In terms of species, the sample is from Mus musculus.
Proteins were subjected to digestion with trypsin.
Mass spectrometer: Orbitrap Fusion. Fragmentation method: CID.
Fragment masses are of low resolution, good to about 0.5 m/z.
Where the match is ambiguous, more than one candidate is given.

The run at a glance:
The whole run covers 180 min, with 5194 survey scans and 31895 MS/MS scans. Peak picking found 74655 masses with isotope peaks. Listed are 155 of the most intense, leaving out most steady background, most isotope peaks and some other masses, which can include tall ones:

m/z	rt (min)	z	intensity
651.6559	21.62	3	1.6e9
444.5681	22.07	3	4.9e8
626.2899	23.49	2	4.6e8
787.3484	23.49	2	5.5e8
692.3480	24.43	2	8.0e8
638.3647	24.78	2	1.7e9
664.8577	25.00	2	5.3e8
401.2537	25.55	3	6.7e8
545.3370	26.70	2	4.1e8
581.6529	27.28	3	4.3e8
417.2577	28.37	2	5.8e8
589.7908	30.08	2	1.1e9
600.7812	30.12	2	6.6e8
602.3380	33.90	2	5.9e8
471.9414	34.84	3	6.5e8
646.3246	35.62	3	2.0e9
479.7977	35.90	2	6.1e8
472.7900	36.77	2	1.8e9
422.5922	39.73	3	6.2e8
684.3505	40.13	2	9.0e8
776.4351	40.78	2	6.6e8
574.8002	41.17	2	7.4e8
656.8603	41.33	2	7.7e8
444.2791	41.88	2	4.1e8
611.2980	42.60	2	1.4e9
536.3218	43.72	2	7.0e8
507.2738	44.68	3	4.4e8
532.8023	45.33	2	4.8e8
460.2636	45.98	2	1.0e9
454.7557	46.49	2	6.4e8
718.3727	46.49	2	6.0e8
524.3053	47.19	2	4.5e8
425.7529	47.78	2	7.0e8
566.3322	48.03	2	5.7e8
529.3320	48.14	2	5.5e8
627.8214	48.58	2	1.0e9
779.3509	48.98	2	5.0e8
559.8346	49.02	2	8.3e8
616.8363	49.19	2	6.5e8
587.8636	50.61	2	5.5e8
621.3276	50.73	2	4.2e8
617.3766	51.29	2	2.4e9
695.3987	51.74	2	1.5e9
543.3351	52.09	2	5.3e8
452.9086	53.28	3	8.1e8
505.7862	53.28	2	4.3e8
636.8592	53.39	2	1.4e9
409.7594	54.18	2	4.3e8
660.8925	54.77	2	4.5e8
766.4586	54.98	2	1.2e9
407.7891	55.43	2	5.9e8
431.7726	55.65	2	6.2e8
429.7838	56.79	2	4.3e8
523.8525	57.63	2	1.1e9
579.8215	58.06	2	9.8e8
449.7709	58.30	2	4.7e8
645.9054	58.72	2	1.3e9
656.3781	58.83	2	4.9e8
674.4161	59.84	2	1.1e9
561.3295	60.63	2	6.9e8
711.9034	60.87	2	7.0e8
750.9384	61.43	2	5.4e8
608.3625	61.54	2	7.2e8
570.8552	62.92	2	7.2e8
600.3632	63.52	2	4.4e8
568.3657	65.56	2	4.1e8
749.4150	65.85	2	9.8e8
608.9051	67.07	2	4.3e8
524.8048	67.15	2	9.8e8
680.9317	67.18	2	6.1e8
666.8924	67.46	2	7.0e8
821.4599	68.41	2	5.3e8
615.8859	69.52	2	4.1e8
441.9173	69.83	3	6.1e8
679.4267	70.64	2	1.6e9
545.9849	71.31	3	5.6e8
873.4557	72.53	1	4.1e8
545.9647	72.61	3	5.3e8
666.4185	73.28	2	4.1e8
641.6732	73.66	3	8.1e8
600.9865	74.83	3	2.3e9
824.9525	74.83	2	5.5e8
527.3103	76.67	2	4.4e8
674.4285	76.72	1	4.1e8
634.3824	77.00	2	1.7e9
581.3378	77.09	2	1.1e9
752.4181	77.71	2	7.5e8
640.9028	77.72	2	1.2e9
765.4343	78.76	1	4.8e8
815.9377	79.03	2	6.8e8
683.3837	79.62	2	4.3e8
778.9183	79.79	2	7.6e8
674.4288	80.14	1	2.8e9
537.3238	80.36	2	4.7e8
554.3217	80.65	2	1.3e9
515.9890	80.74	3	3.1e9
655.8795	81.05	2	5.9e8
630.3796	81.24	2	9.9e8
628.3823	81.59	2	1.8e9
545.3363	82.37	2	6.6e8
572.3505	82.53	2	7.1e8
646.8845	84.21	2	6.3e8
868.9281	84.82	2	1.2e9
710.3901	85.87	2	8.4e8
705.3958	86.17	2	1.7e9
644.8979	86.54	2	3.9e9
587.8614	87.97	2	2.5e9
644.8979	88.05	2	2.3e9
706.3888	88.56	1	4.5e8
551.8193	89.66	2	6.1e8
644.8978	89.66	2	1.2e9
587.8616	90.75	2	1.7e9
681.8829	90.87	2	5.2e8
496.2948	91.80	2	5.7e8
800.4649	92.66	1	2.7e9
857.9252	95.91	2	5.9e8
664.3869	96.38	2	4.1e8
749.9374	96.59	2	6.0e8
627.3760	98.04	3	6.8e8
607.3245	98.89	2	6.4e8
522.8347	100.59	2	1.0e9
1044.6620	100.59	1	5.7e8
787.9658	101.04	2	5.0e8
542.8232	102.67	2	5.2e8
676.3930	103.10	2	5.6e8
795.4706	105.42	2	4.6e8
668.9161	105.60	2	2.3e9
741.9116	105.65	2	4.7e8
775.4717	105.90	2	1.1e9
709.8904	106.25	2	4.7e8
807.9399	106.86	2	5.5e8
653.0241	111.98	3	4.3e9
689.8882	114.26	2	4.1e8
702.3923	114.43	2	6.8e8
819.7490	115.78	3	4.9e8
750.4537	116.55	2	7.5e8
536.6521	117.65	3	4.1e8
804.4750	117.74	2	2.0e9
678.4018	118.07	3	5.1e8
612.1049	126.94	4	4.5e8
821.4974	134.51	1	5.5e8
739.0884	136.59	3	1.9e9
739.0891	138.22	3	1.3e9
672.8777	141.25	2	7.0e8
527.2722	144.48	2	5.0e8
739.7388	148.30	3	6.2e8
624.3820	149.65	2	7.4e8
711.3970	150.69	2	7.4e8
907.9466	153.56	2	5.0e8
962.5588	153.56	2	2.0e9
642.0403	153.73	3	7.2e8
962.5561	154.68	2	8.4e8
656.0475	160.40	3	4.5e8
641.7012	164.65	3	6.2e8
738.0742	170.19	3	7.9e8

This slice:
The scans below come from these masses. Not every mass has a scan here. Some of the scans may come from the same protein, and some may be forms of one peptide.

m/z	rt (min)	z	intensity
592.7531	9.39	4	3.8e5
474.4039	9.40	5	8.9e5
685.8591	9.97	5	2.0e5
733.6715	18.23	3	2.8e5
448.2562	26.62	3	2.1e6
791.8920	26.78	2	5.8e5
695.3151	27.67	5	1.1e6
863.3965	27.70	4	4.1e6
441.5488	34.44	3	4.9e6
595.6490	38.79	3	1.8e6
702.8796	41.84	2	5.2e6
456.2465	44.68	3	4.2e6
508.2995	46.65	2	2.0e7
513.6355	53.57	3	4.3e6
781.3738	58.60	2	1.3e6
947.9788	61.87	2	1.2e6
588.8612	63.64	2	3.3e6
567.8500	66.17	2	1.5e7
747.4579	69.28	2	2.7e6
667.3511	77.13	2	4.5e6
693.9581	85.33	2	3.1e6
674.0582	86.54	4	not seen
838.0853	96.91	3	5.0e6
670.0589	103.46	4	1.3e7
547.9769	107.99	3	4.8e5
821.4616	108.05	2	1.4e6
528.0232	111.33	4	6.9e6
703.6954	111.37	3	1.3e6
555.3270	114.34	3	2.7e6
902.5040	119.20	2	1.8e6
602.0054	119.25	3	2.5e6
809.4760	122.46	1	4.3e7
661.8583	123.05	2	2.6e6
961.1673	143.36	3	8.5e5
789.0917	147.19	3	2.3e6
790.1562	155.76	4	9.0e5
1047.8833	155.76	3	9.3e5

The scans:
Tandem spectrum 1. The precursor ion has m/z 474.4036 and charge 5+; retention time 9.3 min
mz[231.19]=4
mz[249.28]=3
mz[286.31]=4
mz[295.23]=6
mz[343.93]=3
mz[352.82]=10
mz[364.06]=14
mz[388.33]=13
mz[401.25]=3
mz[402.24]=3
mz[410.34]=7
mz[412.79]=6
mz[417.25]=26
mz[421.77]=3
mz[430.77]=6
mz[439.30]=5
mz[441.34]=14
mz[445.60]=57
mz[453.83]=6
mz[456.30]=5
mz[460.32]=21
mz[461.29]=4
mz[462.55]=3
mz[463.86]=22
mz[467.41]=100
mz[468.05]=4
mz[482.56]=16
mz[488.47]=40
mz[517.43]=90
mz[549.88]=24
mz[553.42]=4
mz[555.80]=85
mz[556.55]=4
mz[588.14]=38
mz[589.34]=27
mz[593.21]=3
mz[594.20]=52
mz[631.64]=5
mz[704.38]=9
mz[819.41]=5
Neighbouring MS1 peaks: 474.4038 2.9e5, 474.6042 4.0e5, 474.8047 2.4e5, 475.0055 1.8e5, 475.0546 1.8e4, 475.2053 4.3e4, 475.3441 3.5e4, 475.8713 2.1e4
Interpreted peaks:
352.82 b4++
364.06 y9+++
445.60 y11+++
456.30 y4
460.32 b2
461.29 b2 13C
463.86 y8++
488.47 y12+++
517.43 y13+++
553.42 y5
555.80 y14+++
594.20 y15+++
704.38 b4
819.41 b5
Interpretation: [TMT6plex]-DDEDDSEEDYHHVPSHGR, probability 99%
From: Histidine rich calcium binding protein (Hrc, G5E8J6)

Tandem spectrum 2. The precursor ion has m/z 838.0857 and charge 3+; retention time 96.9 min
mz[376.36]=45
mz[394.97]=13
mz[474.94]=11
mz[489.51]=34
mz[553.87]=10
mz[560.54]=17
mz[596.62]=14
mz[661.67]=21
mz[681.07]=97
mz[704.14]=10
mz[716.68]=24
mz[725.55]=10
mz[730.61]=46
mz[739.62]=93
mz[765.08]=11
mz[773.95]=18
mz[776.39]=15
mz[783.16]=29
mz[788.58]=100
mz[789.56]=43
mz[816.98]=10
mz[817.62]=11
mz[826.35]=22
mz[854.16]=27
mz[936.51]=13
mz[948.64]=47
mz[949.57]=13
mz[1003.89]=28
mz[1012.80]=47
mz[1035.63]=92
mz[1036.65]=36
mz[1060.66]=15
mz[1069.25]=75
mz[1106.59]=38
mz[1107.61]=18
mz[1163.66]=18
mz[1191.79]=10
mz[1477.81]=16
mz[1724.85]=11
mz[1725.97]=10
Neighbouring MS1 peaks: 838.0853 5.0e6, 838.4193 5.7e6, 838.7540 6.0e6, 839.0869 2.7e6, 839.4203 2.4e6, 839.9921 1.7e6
Interpreted peaks:
376.36 y1
394.97 y5++
474.94 y6++
489.51 y2
553.87 b8++
560.54 y3
596.62 y9++
661.67 b11++
681.07 b12-H2O++
704.14 y12++
730.61 b13-H2O++
739.62 b13++
773.95 b14-H2O++
776.39 b5
783.16 b14++
788.58 y5
789.56 y5 13C
854.16 b15-H2O++
936.51 b6
948.64 y6
949.57 y6 13C
1012.80 b18++
1035.63 y7
1069.25 b19++
1106.59 b8
1107.61 b8 13C
1163.66 b9
1191.79 y9
1477.81 b13
1724.85 b15
1725.97 b15 13C
Interpretation: [TMT6plex]-NPDGYC[Carbamidomethyl]GLGGTGVSC[Carbamidomethyl]PMAIK[TMT6plex], probability 99%
From: Mitochondrial peptide methionine sulfoxide reductase (Msra, Q9D6Y7)

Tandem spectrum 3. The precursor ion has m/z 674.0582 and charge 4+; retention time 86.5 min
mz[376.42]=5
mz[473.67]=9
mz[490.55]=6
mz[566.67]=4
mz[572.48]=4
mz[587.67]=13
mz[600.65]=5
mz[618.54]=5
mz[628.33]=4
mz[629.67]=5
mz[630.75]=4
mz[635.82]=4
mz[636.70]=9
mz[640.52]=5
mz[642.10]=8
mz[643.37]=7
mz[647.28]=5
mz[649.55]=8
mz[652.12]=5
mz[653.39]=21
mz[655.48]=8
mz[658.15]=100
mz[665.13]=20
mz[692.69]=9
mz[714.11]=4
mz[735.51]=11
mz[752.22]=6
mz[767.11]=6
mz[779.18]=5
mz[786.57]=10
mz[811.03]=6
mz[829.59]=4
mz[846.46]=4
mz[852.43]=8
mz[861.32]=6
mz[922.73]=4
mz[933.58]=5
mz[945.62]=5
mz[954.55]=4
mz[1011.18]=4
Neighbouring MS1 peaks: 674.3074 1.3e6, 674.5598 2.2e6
Interpreted peaks:
376.42 y1
490.55 y2
572.48 b3
618.54 y3
636.70 y9++
655.48 b4-H2O
786.57 b5
811.03 y12++
933.58 y6
1011.18 y15++
Interpretation: [TMT6plex]-DNLTLWTSDM[Oxidation]QGDGEEQNK[TMT6plex], carrying a calcium ion in place of two protons (+37.947 Da) at an undetermined site, probability 90%
From: 14-3-3 protein epsilon (Ywhae, P62259)

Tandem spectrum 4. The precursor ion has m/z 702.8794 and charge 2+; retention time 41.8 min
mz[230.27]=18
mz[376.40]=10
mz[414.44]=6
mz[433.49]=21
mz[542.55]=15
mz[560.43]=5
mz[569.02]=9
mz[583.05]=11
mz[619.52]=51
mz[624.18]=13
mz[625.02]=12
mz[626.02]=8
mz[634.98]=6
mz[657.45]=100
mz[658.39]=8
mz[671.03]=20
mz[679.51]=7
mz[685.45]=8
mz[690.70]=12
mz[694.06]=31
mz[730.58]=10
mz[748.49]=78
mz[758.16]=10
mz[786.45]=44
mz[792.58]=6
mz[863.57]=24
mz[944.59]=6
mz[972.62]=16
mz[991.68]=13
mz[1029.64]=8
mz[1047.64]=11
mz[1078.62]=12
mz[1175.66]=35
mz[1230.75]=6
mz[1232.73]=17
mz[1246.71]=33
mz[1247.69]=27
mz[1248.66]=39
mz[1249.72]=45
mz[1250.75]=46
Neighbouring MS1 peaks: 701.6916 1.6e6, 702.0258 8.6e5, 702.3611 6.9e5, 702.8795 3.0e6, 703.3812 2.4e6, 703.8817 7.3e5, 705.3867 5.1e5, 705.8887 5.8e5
Interpreted peaks:
376.40 y1
414.44 b2
433.49 y2
542.55 b3
619.52 y3
657.45 b4
658.39 b4 13C
694.06 prec-H2O++
730.58 y4-H2O
748.49 y4
786.45 b5
863.57 y5
944.59 a6
972.62 b6
991.68 y6
1029.64 b7
1078.62 y7
Interpretation: [TMT6plex]-PSQDEWGK[TMT6plex], probability 99%
From: Ferritin light chain 1 (Ftl1, P29391)

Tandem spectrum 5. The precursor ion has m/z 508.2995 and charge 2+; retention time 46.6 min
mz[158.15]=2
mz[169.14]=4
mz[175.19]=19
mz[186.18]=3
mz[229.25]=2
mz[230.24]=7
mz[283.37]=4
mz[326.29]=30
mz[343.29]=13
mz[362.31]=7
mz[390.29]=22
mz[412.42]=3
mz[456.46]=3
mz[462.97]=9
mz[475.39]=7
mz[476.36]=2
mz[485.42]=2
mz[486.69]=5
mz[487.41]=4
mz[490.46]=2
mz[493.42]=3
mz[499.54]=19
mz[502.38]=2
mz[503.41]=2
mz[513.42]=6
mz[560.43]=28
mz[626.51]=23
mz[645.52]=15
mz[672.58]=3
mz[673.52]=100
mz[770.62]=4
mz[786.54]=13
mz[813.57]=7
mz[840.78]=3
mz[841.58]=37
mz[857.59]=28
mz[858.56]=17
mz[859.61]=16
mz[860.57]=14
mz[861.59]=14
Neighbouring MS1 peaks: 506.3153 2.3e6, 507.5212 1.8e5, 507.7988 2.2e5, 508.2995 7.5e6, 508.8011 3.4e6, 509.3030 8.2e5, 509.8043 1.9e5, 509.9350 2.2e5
Interpreted peaks:
158.15 y1-NH3
175.19 y1
229.25 y2-NH3
326.29 y3-NH3
343.29 y3
362.31 a1
390.29 b1
456.46 y4
475.39 a2
485.42 b2-H2O
499.54 prec-H2O++
503.41 b2
513.42 y5
560.43 b3
626.51 y6
645.52 a4
673.52 b4
770.62 b5
813.57 a6
841.58 b6
Interpretation: [TMT6plex]-C[Carbamidomethyl]LGIPAR, probability 99%
From: Coagulation factor XIII A chain (F13a1, Q8BH61) (or a close relative)

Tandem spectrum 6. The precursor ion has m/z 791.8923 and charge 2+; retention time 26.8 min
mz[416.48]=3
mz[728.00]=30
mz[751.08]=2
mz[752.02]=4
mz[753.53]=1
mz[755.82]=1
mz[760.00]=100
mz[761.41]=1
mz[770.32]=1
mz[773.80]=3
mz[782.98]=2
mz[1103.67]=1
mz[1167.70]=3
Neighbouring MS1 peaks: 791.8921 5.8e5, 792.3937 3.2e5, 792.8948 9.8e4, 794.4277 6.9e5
Interpreted peaks:
416.48 b2
1167.70 y9
Interpretation: [TMT6plex]-ADM[Oxidation]VETQQLM[Oxidation]R, probability 60% or another sequence or form, probability 40%
From: EH domain-containing protein 2 (Ehd2, Q8BH64), if the peptide is right

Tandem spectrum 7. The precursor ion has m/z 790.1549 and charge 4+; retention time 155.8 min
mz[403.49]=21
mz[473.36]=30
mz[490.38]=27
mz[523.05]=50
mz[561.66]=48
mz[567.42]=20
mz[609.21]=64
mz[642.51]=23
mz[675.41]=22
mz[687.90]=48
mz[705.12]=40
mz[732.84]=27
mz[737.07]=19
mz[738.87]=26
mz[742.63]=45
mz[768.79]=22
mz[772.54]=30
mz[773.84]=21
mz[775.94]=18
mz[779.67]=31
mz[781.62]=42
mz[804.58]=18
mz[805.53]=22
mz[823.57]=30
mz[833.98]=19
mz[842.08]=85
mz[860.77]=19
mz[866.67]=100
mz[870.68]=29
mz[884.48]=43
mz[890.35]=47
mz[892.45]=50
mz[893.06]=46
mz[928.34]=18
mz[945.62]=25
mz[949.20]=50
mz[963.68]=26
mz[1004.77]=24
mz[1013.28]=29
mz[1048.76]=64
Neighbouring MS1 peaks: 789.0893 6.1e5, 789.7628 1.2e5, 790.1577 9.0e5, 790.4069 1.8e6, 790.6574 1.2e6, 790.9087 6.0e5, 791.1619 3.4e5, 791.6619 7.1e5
Interpreted peaks:
490.38 y2
561.66 y3
642.51 b4
738.87 b12++
804.58 y5
805.53 b5
842.08 y13++
892.45 y14++
945.62 b7-H2O
949.20 y15++
963.68 b7
1013.28 y16++
1048.76 y17++
Interpretation: [TMT6plex]-AVEIYASVAQLTPVDSEALENEANK[TMT6plex], carrying a calcium ion in place of two protons (+37.947 Da) at an undetermined site, probability 40% or another sequence or form, probability 60%
From: Laminin subunit gamma-1 (Lamc1, P02468), if the peptide is right

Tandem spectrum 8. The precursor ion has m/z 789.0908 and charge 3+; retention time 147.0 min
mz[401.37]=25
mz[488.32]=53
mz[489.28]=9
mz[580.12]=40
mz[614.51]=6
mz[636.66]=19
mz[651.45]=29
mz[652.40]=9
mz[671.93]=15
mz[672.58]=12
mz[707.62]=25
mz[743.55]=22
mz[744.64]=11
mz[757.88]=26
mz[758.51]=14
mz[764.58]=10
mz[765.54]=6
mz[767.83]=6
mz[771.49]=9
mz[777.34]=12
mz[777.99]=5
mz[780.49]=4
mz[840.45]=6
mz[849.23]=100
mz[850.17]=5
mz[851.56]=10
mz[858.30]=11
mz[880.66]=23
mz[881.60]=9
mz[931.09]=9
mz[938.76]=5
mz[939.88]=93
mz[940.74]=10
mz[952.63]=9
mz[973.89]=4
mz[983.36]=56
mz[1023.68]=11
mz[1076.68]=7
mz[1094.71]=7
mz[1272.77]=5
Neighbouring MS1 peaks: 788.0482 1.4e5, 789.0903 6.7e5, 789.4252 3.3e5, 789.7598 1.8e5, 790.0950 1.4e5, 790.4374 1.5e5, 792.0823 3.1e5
Interpreted peaks:
401.37 y3
488.32 y4
489.28 y4 13C
580.12 b9++
614.51 b4
636.66 b10++
651.45 y5
652.40 y5 13C
671.93 b11++
707.62 b12++
743.55 b5
744.64 b5 13C
757.88 b13++
764.58 y6
765.54 y6 13C
849.23 b15-H2O++
851.56 y7
858.30 b15++
880.66 b7-NH3
881.60 b7-NH3 13C
939.88 b16++
952.63 y8
983.36 b17++
1023.68 y9
1076.68 y10-H2O
1094.71 y10
Interpretation: [TMT6plex]-VSVVEPGNFIAATSLYSPER, probability 99%
From: D-beta-hydroxybutyrate dehydrogenase, mitochondrial (Bdh1, Q80XN0)

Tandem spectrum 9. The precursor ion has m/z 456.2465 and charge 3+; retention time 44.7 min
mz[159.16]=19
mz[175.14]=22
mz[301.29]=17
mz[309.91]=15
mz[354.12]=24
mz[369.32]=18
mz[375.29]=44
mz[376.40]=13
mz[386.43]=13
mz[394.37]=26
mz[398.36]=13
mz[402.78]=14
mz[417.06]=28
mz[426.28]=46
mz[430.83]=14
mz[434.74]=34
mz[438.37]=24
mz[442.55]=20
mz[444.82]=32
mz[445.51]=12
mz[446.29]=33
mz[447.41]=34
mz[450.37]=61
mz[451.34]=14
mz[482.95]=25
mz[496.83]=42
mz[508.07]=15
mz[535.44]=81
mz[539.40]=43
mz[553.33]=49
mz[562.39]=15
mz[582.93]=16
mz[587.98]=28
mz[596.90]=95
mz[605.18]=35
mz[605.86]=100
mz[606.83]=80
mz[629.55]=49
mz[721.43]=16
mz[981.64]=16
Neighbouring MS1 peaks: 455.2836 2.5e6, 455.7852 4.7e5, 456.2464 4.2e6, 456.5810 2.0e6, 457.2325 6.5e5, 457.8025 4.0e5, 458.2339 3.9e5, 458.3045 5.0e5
Interpreted peaks:
159.16 imm(W)
175.14 y1
375.29 y3
376.40 y3 13C
386.43 b1
417.06 b4++
442.55 y6++
450.37 prec-H2O+++
496.83 b5++
535.44 y4
553.33 b6++
587.98 b7-H2O++
596.90 b7++
721.43 y5
981.64 y7
Interpretation: [TMT6plex]-RPYWC[Carbamidomethyl]ISR, probability 99%
From: Isoleucine--tRNA ligase, mitochondrial (Iars2, Q8BIJ6)

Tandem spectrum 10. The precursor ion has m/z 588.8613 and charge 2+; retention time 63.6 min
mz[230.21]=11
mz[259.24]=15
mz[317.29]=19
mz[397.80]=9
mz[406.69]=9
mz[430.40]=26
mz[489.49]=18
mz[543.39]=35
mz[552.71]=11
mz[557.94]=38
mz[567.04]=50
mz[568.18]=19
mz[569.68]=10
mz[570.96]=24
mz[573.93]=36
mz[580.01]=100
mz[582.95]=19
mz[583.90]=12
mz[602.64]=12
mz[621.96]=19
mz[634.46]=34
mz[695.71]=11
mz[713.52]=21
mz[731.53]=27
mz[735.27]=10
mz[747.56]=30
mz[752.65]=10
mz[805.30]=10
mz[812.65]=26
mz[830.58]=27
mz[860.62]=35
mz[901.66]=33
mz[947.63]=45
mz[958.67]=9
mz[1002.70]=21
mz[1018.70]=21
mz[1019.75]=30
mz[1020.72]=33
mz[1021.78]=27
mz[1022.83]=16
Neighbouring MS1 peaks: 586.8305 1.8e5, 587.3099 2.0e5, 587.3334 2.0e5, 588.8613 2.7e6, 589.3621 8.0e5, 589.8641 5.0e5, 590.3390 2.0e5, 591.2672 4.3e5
Interpreted peaks:
259.24 y2-NH3
317.29 b1
430.40 b2
543.39 b3
580.01 prec-H2O++
634.46 y6
713.52 b5-H2O
731.53 b5
747.56 y7
812.65 b6-H2O
830.58 b6
860.62 y8
901.66 b7
1002.70 b8
Interpretation: [TMT6plex]-SLLTSVATR, probability 99%
From: Isoleucine--tRNA ligase, mitochondrial (Iars2, Q8BIJ6)

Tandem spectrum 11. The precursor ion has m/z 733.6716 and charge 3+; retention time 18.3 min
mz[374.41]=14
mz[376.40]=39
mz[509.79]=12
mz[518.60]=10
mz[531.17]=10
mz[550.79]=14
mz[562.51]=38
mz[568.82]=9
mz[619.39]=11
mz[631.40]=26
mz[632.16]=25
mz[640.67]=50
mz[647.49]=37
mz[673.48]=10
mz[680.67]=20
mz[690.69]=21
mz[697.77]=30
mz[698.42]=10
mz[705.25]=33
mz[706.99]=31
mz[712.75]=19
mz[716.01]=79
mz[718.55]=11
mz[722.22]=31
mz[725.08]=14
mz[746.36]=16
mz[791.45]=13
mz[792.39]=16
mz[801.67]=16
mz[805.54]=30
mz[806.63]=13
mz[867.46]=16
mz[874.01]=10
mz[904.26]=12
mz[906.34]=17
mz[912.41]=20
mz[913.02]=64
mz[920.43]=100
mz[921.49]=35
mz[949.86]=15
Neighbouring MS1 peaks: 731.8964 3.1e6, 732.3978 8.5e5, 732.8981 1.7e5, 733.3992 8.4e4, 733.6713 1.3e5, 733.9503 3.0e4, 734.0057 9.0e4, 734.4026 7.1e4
Interpreted peaks:
376.40 y1
518.60 y7++
562.51 y3
640.67 y9++
647.49 b9++
673.48 y4-NH3
690.69 y4
697.77 b10++
705.25 y10++
746.36 b11-H2O++
791.45 b5
805.54 y5
806.63 y5 13C
912.41 b14++
920.43 b6
921.49 b6 13C
Interpretation: [TMT6plex]-SEESEEPM[Oxidation]ETDQN[Deamidated]AK[TMT6plex], probability 85% or another sequence or form, probability 15%
From: Heat shock 70 kDa protein 4 (Hspa4, Q61316)

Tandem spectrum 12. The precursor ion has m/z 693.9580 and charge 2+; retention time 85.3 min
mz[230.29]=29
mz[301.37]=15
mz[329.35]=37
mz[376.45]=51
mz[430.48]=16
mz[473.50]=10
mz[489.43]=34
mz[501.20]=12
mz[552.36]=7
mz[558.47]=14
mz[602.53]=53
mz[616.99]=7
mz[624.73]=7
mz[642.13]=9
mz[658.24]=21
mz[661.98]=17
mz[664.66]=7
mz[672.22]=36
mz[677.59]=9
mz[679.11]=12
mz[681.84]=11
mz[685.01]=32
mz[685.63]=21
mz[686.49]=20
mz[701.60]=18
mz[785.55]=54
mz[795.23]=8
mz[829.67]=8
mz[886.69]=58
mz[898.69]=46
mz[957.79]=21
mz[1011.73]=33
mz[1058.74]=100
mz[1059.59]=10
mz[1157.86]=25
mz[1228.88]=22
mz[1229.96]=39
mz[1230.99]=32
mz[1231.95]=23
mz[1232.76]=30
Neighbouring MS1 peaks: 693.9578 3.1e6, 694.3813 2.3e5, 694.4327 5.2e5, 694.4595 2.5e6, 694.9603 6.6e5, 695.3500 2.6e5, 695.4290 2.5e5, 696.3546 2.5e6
Interpreted peaks:
301.37 a1
329.35 b1
376.45 y1
430.48 b2
473.50 a3
489.43 y2
558.47 b4
602.53 y3
685.01 prec-H2O++
686.49 b5
701.60 y4
785.55 b6
829.67 y5
886.69 y6
898.69 b7
957.79 y7
1011.73 b8
1058.74 y8
1059.59 y8 13C
Interpretation: [TMT6plex]-VTAGQVLLK[TMT6plex], probability 99%
From: ABC-type organic anion transporter ABCA8B (Abca8b, Q8K440)

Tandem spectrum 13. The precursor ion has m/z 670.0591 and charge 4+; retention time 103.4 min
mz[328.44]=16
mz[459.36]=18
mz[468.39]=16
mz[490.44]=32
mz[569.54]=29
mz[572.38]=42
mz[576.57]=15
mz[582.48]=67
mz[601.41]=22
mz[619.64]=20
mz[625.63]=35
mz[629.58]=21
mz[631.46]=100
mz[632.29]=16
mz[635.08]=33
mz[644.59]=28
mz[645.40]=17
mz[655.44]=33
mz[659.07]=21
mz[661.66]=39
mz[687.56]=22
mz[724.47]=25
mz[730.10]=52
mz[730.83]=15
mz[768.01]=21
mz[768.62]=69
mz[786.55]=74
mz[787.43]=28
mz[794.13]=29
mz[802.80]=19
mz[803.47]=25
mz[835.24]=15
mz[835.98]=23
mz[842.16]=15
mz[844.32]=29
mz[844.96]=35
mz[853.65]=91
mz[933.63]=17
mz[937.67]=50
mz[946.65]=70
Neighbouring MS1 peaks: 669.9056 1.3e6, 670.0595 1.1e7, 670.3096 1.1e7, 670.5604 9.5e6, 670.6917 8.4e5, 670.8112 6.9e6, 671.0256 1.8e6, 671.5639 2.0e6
Interpreted peaks:
459.36 b2
490.44 y2
572.38 b3
601.41 y3-NH3
629.58 b9-H2O++
655.44 b4-H2O
768.01 b11++
786.55 b5
787.43 b5 13C
802.80 y12++
853.65 y13++
946.65 y14++
Interpretation: [TMT6plex]-DNLTLWTSDMQGDGEEQNK[TMT6plex] plus a calcium ion in place of two protons (+37.947 Da), site not determined, probability 40% or another sequence or form, probability 60%
From: 14-3-3 protein epsilon (Ywhae, P62259), if the peptide is right

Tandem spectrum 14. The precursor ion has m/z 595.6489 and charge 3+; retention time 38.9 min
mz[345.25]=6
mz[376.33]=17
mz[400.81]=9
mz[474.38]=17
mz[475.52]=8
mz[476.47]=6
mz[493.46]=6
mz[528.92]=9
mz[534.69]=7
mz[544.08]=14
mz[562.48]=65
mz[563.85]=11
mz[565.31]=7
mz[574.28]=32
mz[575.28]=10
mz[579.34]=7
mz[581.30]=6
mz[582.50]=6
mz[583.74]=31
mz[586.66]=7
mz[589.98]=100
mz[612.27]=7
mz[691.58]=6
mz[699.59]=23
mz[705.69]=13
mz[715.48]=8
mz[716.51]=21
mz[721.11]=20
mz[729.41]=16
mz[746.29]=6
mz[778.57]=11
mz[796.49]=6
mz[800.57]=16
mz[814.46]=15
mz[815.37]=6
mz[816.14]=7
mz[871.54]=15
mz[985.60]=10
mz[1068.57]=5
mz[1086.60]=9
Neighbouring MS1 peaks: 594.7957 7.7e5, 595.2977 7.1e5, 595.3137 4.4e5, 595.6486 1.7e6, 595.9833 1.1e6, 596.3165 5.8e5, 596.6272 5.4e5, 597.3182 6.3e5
Interpreted peaks:
345.25 b1
376.33 y1
400.81 b6++ or y4++
528.92 y7++
544.08 b9++
562.48 y2
589.98 prec-H2O+++
612.27 b10++
699.59 y3
705.69 b11++
721.11 y11++
729.41 b5
800.57 y4
871.54 b7
985.60 y6 or b8
1068.57 b9-H2O
1086.60 b9
Interpretation: [TMT6plex]-DPSAEAANTHWK[TMT6plex], probability 99%
From: Rab3 GTPase-activating protein non-catalytic subunit (Rab3gap2, Q8BMG7)

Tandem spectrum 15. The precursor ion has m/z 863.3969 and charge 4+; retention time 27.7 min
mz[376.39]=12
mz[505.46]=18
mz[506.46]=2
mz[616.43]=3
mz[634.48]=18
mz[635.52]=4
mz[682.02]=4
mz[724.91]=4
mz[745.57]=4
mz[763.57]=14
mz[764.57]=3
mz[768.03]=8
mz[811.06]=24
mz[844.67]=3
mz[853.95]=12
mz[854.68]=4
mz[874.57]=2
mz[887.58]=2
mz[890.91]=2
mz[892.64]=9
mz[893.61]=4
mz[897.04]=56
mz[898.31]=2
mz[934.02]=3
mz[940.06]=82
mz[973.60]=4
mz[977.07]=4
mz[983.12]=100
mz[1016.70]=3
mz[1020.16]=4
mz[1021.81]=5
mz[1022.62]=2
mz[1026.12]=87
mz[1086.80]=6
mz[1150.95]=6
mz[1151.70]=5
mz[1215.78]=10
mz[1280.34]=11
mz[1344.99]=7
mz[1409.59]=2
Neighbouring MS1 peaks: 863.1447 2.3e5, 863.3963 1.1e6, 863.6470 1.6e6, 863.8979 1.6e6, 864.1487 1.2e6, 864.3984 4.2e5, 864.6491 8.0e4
Interpreted peaks:
376.39 y1
505.46 y2
506.46 y2 13C
616.43 y3-H2O
634.48 y3
745.57 y4-H2O
763.57 y4
811.06 b16+++
853.95 b17+++
874.57 y5-H2O
892.64 y5
897.04 b18+++
940.06 b19+++
983.12 b20+++
1026.12 b21+++
1086.80 b14++
1215.78 b16++
1280.34 b17++
1344.99 b18++
Interpretation: [TMT6plex]-QAHSEEEK[TMT6plex]EEEEEEEEEEEEEK[TMT6plex], probability 90%
From: Histidine rich calcium binding protein (Hrc, G5E8J6)

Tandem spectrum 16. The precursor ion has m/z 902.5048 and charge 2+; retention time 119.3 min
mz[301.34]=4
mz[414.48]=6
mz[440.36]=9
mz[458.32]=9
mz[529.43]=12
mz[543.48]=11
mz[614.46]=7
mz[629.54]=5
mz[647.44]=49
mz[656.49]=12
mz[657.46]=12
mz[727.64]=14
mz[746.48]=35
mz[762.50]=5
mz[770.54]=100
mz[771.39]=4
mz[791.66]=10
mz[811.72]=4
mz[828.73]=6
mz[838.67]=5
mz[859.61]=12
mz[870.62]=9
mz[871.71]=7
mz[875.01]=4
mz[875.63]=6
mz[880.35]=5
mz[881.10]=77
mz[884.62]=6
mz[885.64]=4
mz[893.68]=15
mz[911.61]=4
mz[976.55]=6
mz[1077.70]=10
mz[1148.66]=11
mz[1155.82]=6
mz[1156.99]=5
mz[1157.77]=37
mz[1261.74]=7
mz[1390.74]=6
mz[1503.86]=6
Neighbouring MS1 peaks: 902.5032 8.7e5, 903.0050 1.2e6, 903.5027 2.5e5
Interpreted peaks:
301.34 b1
414.48 b2
543.48 b3
629.54 y6-H2O
647.44 y6
656.49 b4
727.64 b5
762.50 y7
828.73 b6
875.63 y8
893.68 prec-H2O++
911.61 b7-H2O
976.55 y9
1077.70 y10
1148.66 y11
1157.77 b9
1261.74 y12
1390.74 y13
1503.86 y14
Interpretation: [TMT6plex]-AIELATTLDGSLTNR, probability 99%
From: N-alpha-acetyltransferase 15, NatA auxiliary subunit (Naa15, Q80UM3)

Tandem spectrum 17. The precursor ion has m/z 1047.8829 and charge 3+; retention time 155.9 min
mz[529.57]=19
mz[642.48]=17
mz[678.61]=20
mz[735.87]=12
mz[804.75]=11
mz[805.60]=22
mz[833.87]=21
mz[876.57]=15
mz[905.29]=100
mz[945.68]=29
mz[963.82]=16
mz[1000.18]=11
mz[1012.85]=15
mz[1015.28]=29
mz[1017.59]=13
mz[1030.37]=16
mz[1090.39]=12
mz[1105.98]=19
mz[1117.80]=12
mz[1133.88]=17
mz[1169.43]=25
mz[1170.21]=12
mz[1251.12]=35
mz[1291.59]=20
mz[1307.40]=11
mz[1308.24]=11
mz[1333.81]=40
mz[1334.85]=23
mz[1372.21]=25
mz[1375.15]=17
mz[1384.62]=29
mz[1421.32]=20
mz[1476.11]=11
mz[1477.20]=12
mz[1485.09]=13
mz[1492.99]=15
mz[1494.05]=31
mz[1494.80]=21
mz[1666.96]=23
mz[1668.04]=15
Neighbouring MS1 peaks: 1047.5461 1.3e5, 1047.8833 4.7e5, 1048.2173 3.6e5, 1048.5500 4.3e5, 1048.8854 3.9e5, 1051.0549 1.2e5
Interpreted peaks:
529.57 b3
642.48 b4
804.75 y5
805.60 b5
876.57 b6
905.29 b15++
945.68 b7-H2O
963.82 b7
1090.39 y18++
1117.80 y8
1133.88 b9 or y19++
1169.43 y20++
1251.12 y21++
1291.59 b22++
1307.40 y22++
1333.81 y10
1334.85 y10 13C
1375.15 b11 or b24-H2O++
1421.32 y24++
1476.11 b12
1477.20 b12 13C
1666.96 y13
1668.04 y13 13C
Interpretation: [TMT6plex]-AVEIYASVAQLTPVDSEALENEANK[TMT6plex] + a sodium ion in place of a proton (+21.982 Da) (site open), probability 90%
From: Laminin subunit gamma-1 (Lamc1, P02468)

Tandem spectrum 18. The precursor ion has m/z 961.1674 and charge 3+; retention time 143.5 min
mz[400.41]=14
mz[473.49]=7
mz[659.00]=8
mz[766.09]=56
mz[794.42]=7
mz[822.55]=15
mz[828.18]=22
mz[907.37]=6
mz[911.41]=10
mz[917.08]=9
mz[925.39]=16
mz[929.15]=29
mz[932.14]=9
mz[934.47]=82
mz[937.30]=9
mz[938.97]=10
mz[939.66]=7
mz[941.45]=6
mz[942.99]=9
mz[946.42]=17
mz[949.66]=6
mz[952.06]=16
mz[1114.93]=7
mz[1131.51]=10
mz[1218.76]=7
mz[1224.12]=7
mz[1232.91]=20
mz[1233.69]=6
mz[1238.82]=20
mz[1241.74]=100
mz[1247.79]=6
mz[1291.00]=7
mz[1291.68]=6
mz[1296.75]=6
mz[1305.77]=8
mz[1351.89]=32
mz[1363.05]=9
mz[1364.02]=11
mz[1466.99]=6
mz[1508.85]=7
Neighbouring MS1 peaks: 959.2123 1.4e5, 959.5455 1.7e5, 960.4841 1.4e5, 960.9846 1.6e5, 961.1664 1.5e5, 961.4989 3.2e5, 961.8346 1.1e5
Interpreted peaks:
400.41 b2
659.00 b11++
766.09 b13++
822.55 b6 or b14++
1232.91 y23-H2O++
1238.82 y11
1241.74 y23++
1296.75 b23-H2O++
1305.77 b23++
1351.89 y12
1466.99 y13
Interpretation: [TMT6plex]-AVPPNNSNAAEVDLPTEELQGLVPR + a sodium ion in place of a proton (+21.982 Da) (site open), probability 40% or another sequence or form, probability 60%
From: Coagulation factor XIII A chain (F13a1, Q8BH61), if the peptide is right

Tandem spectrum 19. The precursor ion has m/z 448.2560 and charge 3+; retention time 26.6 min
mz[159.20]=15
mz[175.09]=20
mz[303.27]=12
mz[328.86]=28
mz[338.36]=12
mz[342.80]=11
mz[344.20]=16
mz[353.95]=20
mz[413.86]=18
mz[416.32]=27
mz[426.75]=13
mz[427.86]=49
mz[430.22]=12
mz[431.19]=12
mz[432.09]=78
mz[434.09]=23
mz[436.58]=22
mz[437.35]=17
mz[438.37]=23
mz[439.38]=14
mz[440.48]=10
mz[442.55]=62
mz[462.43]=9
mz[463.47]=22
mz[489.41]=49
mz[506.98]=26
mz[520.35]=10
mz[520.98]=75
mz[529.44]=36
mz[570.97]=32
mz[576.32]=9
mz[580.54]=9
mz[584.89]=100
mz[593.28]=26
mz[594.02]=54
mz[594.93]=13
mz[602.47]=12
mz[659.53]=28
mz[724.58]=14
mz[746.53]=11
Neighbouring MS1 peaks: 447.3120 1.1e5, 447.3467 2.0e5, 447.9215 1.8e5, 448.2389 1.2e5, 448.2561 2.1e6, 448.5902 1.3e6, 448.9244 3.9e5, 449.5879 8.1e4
Interpreted peaks:
159.20 imm(W)
175.09 y1
303.27 y2
342.80 b4++
427.86 b6++
442.55 prec-H2O+++
489.41 y3
520.98 b7++
580.54 b3-NH3
584.89 b8++
602.47 y4
659.53 y5
746.53 y6
Interpretation: [TMT6plex]-RPNSGLWQR, probability 99%
From: Large ribosomal subunit protein uL2m (Mrpl2, Q9D773)

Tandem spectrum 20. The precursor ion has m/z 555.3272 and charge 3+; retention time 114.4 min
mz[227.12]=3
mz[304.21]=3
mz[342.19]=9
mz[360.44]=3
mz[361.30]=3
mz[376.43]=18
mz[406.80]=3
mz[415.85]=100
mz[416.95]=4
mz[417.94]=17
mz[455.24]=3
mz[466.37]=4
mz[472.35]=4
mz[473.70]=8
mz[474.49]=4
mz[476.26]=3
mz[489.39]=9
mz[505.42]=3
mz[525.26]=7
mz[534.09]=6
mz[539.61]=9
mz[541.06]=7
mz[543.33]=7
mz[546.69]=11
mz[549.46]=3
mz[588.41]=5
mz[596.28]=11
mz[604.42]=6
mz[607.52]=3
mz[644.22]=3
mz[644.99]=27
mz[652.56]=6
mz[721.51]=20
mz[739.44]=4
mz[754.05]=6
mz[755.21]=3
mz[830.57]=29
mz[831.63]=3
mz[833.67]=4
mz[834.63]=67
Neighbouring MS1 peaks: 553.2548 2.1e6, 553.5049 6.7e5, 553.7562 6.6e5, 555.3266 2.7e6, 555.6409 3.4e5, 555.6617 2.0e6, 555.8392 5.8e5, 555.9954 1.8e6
Interpreted peaks:
376.43 y1
415.85 y5++
417.94 b5++
476.26 b2-H2O
489.39 y2
588.41 b8++
604.42 y3
607.52 b3
644.99 b9++
721.51 b4
830.57 y5
831.63 y5 13C
834.63 b5
Interpretation: [TMT6plex]-YTINIPEDLK[TMT6plex], probability 99%
From: Cytoplasmic aconitate hydratase (Aco1, P28271)

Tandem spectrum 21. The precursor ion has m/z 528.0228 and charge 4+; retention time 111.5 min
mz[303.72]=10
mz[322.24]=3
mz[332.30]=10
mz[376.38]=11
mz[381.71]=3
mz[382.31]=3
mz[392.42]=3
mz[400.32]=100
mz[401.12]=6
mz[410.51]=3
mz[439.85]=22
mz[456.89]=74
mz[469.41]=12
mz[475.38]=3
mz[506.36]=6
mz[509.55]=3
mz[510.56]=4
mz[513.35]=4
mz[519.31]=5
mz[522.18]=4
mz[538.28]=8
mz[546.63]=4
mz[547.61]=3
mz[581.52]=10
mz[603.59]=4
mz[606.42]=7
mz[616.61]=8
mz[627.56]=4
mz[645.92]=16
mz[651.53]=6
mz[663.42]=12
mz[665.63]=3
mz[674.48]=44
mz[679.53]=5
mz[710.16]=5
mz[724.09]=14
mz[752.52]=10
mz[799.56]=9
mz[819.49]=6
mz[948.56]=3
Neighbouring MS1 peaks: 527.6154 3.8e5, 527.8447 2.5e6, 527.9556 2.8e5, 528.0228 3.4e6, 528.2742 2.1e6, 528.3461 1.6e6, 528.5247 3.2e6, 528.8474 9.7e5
Interpreted peaks:
303.72 y4++
322.24 y2
332.30 y5++
439.85 b5++
469.41 y3
581.52 b8++
606.42 y4
616.61 y11++
645.92 b9++ or b15+++
663.42 y5
724.09 b11++
752.52 b12++
819.49 y7
948.56 y8
Interpretation: [TMT6plex]-FDRDDVALEGVGHFFR, probability 99%
From: Ferritin light chain 1 (Ftl1, P29391)

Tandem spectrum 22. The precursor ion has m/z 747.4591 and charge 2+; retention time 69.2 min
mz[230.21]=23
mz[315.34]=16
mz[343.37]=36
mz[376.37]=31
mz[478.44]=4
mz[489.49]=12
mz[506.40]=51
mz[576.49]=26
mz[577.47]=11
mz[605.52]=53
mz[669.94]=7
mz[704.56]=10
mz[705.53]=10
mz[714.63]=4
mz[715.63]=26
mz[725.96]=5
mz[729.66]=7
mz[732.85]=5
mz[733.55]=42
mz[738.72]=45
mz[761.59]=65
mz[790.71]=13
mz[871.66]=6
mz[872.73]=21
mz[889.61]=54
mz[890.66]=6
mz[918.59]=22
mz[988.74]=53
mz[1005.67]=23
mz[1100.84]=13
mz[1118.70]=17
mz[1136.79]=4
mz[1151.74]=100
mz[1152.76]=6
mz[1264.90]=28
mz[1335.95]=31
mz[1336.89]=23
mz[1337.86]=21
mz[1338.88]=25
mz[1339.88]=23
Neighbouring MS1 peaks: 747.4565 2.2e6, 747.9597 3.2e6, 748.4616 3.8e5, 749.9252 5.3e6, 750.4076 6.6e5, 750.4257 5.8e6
Interpreted peaks:
315.34 a1
343.37 b1
376.37 y1
478.44 a2
489.49 y2
506.40 b2
576.49 y3
605.52 b3
704.56 y4
715.63 b4-H2O
733.55 b4
738.72 prec-H2O++
761.59 y5
790.71 b5
871.66 y6-H2O
889.61 y6
918.59 b6
988.74 y7
1005.67 b7
1100.84 b8-H2O
1118.70 b8
1151.74 y8
1152.76 y8 13C
Interpretation: [TMT6plex]-IYVQGQSLK[TMT6plex], probability 99%
From: a variant or close relative of Complement factor H (Cfh, P06909)

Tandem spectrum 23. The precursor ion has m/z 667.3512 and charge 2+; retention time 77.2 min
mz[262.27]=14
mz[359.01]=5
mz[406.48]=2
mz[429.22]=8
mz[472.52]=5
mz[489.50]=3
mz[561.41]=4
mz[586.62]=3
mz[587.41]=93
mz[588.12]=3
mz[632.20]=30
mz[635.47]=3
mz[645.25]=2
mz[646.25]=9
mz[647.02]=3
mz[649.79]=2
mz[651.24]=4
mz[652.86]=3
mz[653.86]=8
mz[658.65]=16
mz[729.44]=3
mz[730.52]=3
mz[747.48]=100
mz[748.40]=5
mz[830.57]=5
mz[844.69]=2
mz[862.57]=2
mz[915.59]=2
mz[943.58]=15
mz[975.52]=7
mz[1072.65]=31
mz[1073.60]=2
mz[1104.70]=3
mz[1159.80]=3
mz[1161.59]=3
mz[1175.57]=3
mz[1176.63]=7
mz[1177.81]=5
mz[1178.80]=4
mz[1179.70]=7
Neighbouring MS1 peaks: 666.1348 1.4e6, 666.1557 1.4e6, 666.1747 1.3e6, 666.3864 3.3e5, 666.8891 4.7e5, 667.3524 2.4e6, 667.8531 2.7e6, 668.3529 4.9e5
Interpreted peaks:
262.27 y2
472.52 b2
561.41 y5
587.41 b3
658.65 prec-H2O++
729.44 y6-H2O
730.52 y6-NH3
747.48 y6
748.40 y6 13C
830.57 b5
862.57 y7
915.59 a6
943.58 b6
975.52 y8
1072.65 b7
1073.60 b7 13C
1159.80 b8
Interpretation: [TMT6plex]-ELDWGIESR, probability 99%
From: Caspase recruitment domain-containing protein 19 (Card19, Q9D1I2)

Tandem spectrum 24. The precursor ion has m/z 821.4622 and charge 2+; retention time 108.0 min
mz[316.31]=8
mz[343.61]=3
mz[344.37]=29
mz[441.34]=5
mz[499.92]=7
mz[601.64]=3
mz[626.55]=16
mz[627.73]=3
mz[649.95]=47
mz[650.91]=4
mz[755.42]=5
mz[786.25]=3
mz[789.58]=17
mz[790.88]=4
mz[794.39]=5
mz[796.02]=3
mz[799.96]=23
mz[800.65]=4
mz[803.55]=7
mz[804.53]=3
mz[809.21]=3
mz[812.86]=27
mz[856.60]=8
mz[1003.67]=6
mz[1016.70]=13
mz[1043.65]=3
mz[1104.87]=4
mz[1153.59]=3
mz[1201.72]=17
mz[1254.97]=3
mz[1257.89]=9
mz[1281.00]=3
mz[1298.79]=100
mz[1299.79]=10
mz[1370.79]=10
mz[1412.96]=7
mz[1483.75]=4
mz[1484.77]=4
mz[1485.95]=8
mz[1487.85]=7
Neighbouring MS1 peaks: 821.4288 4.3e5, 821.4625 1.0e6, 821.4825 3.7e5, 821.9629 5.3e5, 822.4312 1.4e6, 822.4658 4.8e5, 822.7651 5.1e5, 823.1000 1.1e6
Interpreted peaks:
316.31 a1
344.37 b1
441.34 b2
601.64 y10++
626.55 y5
627.73 y5 13C
649.95 y11++
755.42 y6
812.86 prec-H2O++
856.60 y7
1003.67 y8
1016.70 b7
1104.87 y9
1201.72 y10
1257.89 b9
1281.00 y11-H2O
1298.79 y11
1299.79 y11 13C
1370.79 b10
Interpretation: [TMT6plex]-NPPTFTELQLPR, probability 99%
From: 2',5'-phosphodiesterase 12 (Pde12, Q3TIU4)

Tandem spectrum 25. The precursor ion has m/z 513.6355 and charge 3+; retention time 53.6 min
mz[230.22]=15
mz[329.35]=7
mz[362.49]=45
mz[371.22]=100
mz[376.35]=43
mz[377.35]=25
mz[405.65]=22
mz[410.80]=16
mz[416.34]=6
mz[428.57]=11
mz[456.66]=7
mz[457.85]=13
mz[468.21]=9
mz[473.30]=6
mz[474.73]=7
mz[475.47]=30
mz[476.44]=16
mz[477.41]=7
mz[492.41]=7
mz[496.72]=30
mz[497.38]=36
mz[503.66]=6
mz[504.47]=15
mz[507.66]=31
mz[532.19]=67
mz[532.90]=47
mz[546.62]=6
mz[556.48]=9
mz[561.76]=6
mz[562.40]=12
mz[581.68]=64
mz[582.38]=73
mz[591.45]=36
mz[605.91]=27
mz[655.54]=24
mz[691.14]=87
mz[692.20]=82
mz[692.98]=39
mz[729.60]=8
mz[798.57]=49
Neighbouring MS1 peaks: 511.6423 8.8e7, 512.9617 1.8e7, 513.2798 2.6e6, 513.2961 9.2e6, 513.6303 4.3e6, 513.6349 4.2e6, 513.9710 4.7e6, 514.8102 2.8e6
Interpreted peaks: none
Interpretation: unassigned

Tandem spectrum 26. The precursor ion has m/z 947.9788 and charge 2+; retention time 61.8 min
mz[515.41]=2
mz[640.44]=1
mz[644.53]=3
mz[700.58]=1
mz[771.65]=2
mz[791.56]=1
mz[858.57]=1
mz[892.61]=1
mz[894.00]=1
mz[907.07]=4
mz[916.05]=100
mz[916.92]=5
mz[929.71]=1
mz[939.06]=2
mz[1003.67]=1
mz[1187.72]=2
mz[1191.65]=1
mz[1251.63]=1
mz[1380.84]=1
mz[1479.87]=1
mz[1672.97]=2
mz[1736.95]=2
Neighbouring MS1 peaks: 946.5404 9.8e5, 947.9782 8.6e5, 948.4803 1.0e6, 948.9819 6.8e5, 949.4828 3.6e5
Interpreted peaks:
644.53 b4
791.56 b5
892.61 b6
Interpretation: [TMT6plex]-GEVEFTSM[Oxidation]ETYK[TMT6plex], probability 99%
From: D-beta-hydroxybutyrate dehydrogenase, mitochondrial (Bdh1, Q80XN0)

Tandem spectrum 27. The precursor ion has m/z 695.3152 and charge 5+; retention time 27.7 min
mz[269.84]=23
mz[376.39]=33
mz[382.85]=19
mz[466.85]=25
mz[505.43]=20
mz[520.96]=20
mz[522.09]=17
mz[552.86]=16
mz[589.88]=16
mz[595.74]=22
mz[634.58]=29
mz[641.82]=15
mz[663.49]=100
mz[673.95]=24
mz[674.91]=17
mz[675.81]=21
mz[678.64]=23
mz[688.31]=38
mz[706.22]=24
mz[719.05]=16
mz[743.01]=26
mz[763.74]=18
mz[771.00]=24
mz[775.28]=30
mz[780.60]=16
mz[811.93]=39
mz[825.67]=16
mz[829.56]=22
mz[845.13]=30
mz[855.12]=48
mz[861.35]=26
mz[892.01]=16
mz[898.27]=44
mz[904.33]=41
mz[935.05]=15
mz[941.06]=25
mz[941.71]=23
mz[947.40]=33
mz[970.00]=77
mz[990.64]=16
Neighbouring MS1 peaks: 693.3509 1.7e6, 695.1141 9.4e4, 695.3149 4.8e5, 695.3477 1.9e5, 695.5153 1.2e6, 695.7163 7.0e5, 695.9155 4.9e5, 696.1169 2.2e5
Against scan 15, the neutral mass is about 21.98 Da heavier. Recurring here: that scan's y1, y2 and y3. Moved by the same mass, divided by the ion's charge: that scan's b17+++ to 861.35, b18+++ to 904.33, b19+++ to 947.40.
Interpreted peaks:
376.39 y1
505.43 y2
520.96 b7++
595.74 b11+++
634.58 y3
780.60 y10++
811.93 y15+++
845.13 y11++
861.35 b17+++
904.33 b18+++
947.40 b19+++
970.00 y19+++
Interpretation: [TMT6plex]-QAHSEEEK[TMT6plex]EEEEEEEEEEEEEK[TMT6plex] and a sodium ion in place of a proton (+21.982 Da), position not fixed by the fragments, probability 90%
From: Histidine rich calcium binding protein (Hrc, G5E8J6)

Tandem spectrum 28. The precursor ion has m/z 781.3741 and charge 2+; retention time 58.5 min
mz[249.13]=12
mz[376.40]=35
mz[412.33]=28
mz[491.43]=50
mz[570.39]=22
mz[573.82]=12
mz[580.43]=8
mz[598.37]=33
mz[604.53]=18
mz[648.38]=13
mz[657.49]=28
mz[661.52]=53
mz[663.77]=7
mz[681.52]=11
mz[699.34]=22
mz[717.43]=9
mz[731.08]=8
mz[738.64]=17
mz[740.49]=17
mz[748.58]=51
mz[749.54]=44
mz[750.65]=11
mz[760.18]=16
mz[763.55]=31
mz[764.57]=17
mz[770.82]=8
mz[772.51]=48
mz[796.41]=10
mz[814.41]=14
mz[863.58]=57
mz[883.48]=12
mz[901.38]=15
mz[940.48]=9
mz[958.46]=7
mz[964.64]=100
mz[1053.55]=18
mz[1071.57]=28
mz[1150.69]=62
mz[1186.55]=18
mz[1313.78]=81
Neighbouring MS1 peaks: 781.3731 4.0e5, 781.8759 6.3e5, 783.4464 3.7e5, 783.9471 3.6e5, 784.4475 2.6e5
Interpreted peaks:
249.13 b2
376.40 y1
412.33 b3
491.43 y2
570.39 a4
580.43 b4-H2O
598.37 b4
604.53 y3
657.49 y9++
661.52 y4
699.34 b5
731.08 y10++
748.58 y5
772.51 prec-H2O++
796.41 b6-H2O
814.41 b6
863.58 y6
883.48 b7-H2O
901.38 b7
940.48 b8-H2O
958.46 b8
964.64 y7
1053.55 b9-H2O
1071.57 b9
1150.69 y8
1186.55 b10
1313.78 y9
Interpretation: TM[Oxidation]YWTDSGLDK[TMT6plex], probability 99%
From: Nidogen-2 (Nid2, O88322)

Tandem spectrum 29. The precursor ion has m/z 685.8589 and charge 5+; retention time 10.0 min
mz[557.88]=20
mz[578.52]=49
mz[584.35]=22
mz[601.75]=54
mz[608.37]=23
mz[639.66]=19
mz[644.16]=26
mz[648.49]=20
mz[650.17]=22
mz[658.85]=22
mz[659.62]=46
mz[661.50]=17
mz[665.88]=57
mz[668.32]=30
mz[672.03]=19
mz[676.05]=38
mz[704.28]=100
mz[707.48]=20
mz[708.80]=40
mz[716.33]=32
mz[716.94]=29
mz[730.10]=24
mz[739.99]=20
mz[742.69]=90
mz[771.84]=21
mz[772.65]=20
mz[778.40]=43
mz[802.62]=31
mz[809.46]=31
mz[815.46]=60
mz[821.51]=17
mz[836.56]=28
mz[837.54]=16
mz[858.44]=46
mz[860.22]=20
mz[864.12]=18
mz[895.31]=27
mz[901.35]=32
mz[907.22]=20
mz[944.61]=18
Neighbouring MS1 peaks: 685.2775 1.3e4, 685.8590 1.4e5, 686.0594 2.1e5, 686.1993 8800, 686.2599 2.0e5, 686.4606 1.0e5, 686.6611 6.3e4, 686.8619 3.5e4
Interpreted peaks:
648.49 y5
707.48 b4
802.62 y14++
836.56 b5
837.54 b5 13C
860.22 y15++
Interpretation: [TMT6plex]-QGYEEEEDDDDDDGDDDSTEHVHQAHR and a calcium ion in place of two protons (+37.947 Da), position not fixed by the fragments, probability 90%
From: Histidine rich calcium binding protein (Hrc, G5E8J6)

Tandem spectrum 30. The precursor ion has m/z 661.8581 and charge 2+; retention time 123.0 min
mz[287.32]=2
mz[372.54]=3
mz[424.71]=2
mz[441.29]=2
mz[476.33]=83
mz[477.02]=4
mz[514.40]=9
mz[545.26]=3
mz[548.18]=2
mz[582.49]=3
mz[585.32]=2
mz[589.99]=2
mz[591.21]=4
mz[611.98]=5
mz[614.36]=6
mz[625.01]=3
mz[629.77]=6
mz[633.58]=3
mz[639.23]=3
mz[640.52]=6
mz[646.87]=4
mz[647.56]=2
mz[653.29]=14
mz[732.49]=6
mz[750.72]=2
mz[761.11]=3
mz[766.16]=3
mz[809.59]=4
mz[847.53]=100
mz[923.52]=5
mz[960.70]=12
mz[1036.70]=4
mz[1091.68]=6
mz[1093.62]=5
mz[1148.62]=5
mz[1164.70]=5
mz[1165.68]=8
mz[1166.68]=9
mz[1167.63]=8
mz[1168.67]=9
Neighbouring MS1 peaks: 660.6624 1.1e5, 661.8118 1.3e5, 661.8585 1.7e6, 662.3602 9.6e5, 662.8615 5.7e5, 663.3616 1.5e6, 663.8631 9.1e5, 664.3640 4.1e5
Interpreted peaks:
287.32 b1
476.33 y4
514.40 b3
633.58 a4
732.49 b5
809.59 y7
847.53 b6
923.52 y8
960.70 b7
1036.70 y9
1091.68 b8
1148.62 b9
Interpretation: [TMT6plex]-GLNFADLMGR, probability 99%
From: Synaptic vesicle membrane protein VAT-1 homolog (Vat1, Q62465)

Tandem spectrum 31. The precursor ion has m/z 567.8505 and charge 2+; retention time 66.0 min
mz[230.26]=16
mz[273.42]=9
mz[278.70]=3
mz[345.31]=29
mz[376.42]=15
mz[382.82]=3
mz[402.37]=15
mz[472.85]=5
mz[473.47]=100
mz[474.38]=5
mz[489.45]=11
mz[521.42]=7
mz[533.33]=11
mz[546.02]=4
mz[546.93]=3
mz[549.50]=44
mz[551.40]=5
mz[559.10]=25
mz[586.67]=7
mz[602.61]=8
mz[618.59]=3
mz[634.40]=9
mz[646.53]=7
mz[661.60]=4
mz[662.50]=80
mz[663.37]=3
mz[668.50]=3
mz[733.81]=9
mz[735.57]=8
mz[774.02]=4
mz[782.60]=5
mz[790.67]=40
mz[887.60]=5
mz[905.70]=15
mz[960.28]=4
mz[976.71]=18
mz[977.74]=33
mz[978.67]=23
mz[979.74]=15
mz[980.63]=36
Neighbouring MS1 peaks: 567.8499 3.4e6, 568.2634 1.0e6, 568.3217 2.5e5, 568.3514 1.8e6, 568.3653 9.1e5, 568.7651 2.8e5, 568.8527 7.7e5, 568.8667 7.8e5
Interpreted peaks:
345.31 y3
402.37 y4
473.47 b2
474.38 b2 13C
549.50 y5
559.10 prec-H2O++
586.67 b3
662.50 y6
663.37 y6 13C
733.81 b4
790.67 b5
Interpretation: [TMT6plex]-RSLFGGLR, probability 30% or another sequence or form, probability 70%
From: Uncharacterized protein (Q8BSJ1), if the peptide is right

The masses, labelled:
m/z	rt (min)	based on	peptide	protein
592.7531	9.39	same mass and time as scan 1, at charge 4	[TMT6plex]-DDEDDSEEDYHHVPSHGR	Hrc
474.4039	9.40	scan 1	[TMT6plex]-DDEDDSEEDYHHVPSHGR	Hrc
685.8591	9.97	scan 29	[TMT6plex]-QGYEEEEDDDDDDGDDDSTEHVHQAHR + a calcium ion in place of two protons (+37.947 Da) (site open)	Hrc
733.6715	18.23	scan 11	[TMT6plex]-SEESEEPM[Oxidation]ETDQN[Deamidated]AK[TMT6plex]	Hspa4
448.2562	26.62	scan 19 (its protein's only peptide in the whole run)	[TMT6plex]-RPNSGLWQR	Mrpl2 (rests on one peptide)
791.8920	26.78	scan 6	[TMT6plex]-ADM[Oxidation]VETQQLM[Oxidation]R (uncertain)	Ehd2, if the peptide is right
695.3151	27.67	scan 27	[TMT6plex]-QAHSEEEK[TMT6plex]EEEEEEEEEEEEEK[TMT6plex] + a sodium ion in place of a proton (+21.982 Da) (site open)	Hrc
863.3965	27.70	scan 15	[TMT6plex]-QAHSEEEK[TMT6plex]EEEEEEEEEEEEEK[TMT6plex]	Hrc
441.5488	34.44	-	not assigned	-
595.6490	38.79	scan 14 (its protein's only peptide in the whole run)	[TMT6plex]-DPSAEAANTHWK[TMT6plex]	Rab3gap2 (rests on one peptide)
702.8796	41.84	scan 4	[TMT6plex]-PSQDEWGK[TMT6plex]	Ftl1
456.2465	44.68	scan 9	[TMT6plex]-RPYWC[Carbamidomethyl]ISR	Iars2
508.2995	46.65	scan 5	[TMT6plex]-C[Carbamidomethyl]LGIPAR	F13a1 (or a close relative)
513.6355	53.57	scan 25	not assigned	-
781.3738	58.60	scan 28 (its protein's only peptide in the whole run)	TM[Oxidation]YWTDSGLDK[TMT6plex]	Nid2 (rests on one peptide)
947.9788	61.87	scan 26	[TMT6plex]-GEVEFTSM[Oxidation]ETYK[TMT6plex]	Bdh1
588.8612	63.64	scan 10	[TMT6plex]-SLLTSVATR	Iars2
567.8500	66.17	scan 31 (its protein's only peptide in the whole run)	[TMT6plex]-RSLFGGLR (only a guess)	Uncharacterized protein (Q8BSJ1), if the peptide is right (rests on one peptide)
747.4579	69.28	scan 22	[TMT6plex]-IYVQGQSLK[TMT6plex]	a variant or close relative of Cfh
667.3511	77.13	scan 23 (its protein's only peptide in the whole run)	[TMT6plex]-ELDWGIESR	Card19 (rests on one peptide)
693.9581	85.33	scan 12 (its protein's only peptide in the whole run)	[TMT6plex]-VTAGQVLLK[TMT6plex]	Abca8b (rests on one peptide)
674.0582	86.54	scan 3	[TMT6plex]-DNLTLWTSDM[Oxidation]QGDGEEQNK[TMT6plex] and a calcium ion in place of two protons (+37.947 Da), position not fixed by the fragments	Ywhae
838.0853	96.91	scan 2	[TMT6plex]-NPDGYC[Carbamidomethyl]GLGGTGVSC[Carbamidomethyl]PMAIK[TMT6plex]	Msra
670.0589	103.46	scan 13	[TMT6plex]-DNLTLWTSDMQGDGEEQNK[TMT6plex] with a calcium ion in place of two protons (+37.947 Da) (unlocalised) (only a guess)	Ywhae, if the peptide is right
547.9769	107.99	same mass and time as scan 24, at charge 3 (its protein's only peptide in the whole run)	[TMT6plex]-NPPTFTELQLPR	Pde12 (rests on one peptide)
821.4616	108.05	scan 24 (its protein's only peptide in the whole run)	[TMT6plex]-NPPTFTELQLPR	Pde12 (rests on one peptide)
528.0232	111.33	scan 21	[TMT6plex]-FDRDDVALEGVGHFFR	Ftl1
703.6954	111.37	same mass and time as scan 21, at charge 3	[TMT6plex]-FDRDDVALEGVGHFFR	Ftl1
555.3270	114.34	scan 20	[TMT6plex]-YTINIPEDLK[TMT6plex]	Aco1
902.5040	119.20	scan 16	[TMT6plex]-AIELATTLDGSLTNR	Naa15
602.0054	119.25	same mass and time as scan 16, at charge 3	[TMT6plex]-AIELATTLDGSLTNR	Naa15
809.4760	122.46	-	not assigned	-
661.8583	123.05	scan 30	[TMT6plex]-GLNFADLMGR	Vat1
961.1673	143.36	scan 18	[TMT6plex]-AVPPNNSNAAEVDLPTEELQGLVPR plus a sodium ion in place of a proton (+21.982 Da), site not determined (only a guess)	F13a1, if the peptide is right
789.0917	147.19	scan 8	[TMT6plex]-VSVVEPGNFIAATSLYSPER	Bdh1
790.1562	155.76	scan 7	[TMT6plex]-AVEIYASVAQLTPVDSEALENEANK[TMT6plex] with a calcium ion in place of two protons (+37.947 Da); the site is not settled (only a guess)	Lamc1, if the peptide is right
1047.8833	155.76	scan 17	[TMT6plex]-AVEIYASVAQLTPVDSEALENEANK[TMT6plex] and a sodium ion in place of a proton (+21.982 Da), position not fixed by the fragments	Lamc1

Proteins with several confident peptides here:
- Scans 1, 15, 27 and 29: 3 peptides of Histidine rich calcium binding protein (Hrc, G5E8J6). These scans cover residues 337-363, 371-388 and 539-560 of its 738 residues.
- Scans 4 and 21: 2 peptides of Ferritin light chain 1 (Ftl1, P29391). These scans cover residues 38-53 and 85-92 of its 183 residues.
- Scans 8 and 26: 2 peptides of D-beta-hydroxybutyrate dehydrogenase, mitochondrial (Bdh1, Q80XN0). These scans cover residues 151-162 and 233-252 of its 343 residues.
- Scans 9 and 10: 2 peptides of Isoleucine--tRNA ligase, mitochondrial (Iars2, Q8BIJ6). These scans cover residues 517-524 and 635-643 of its 1012 residues.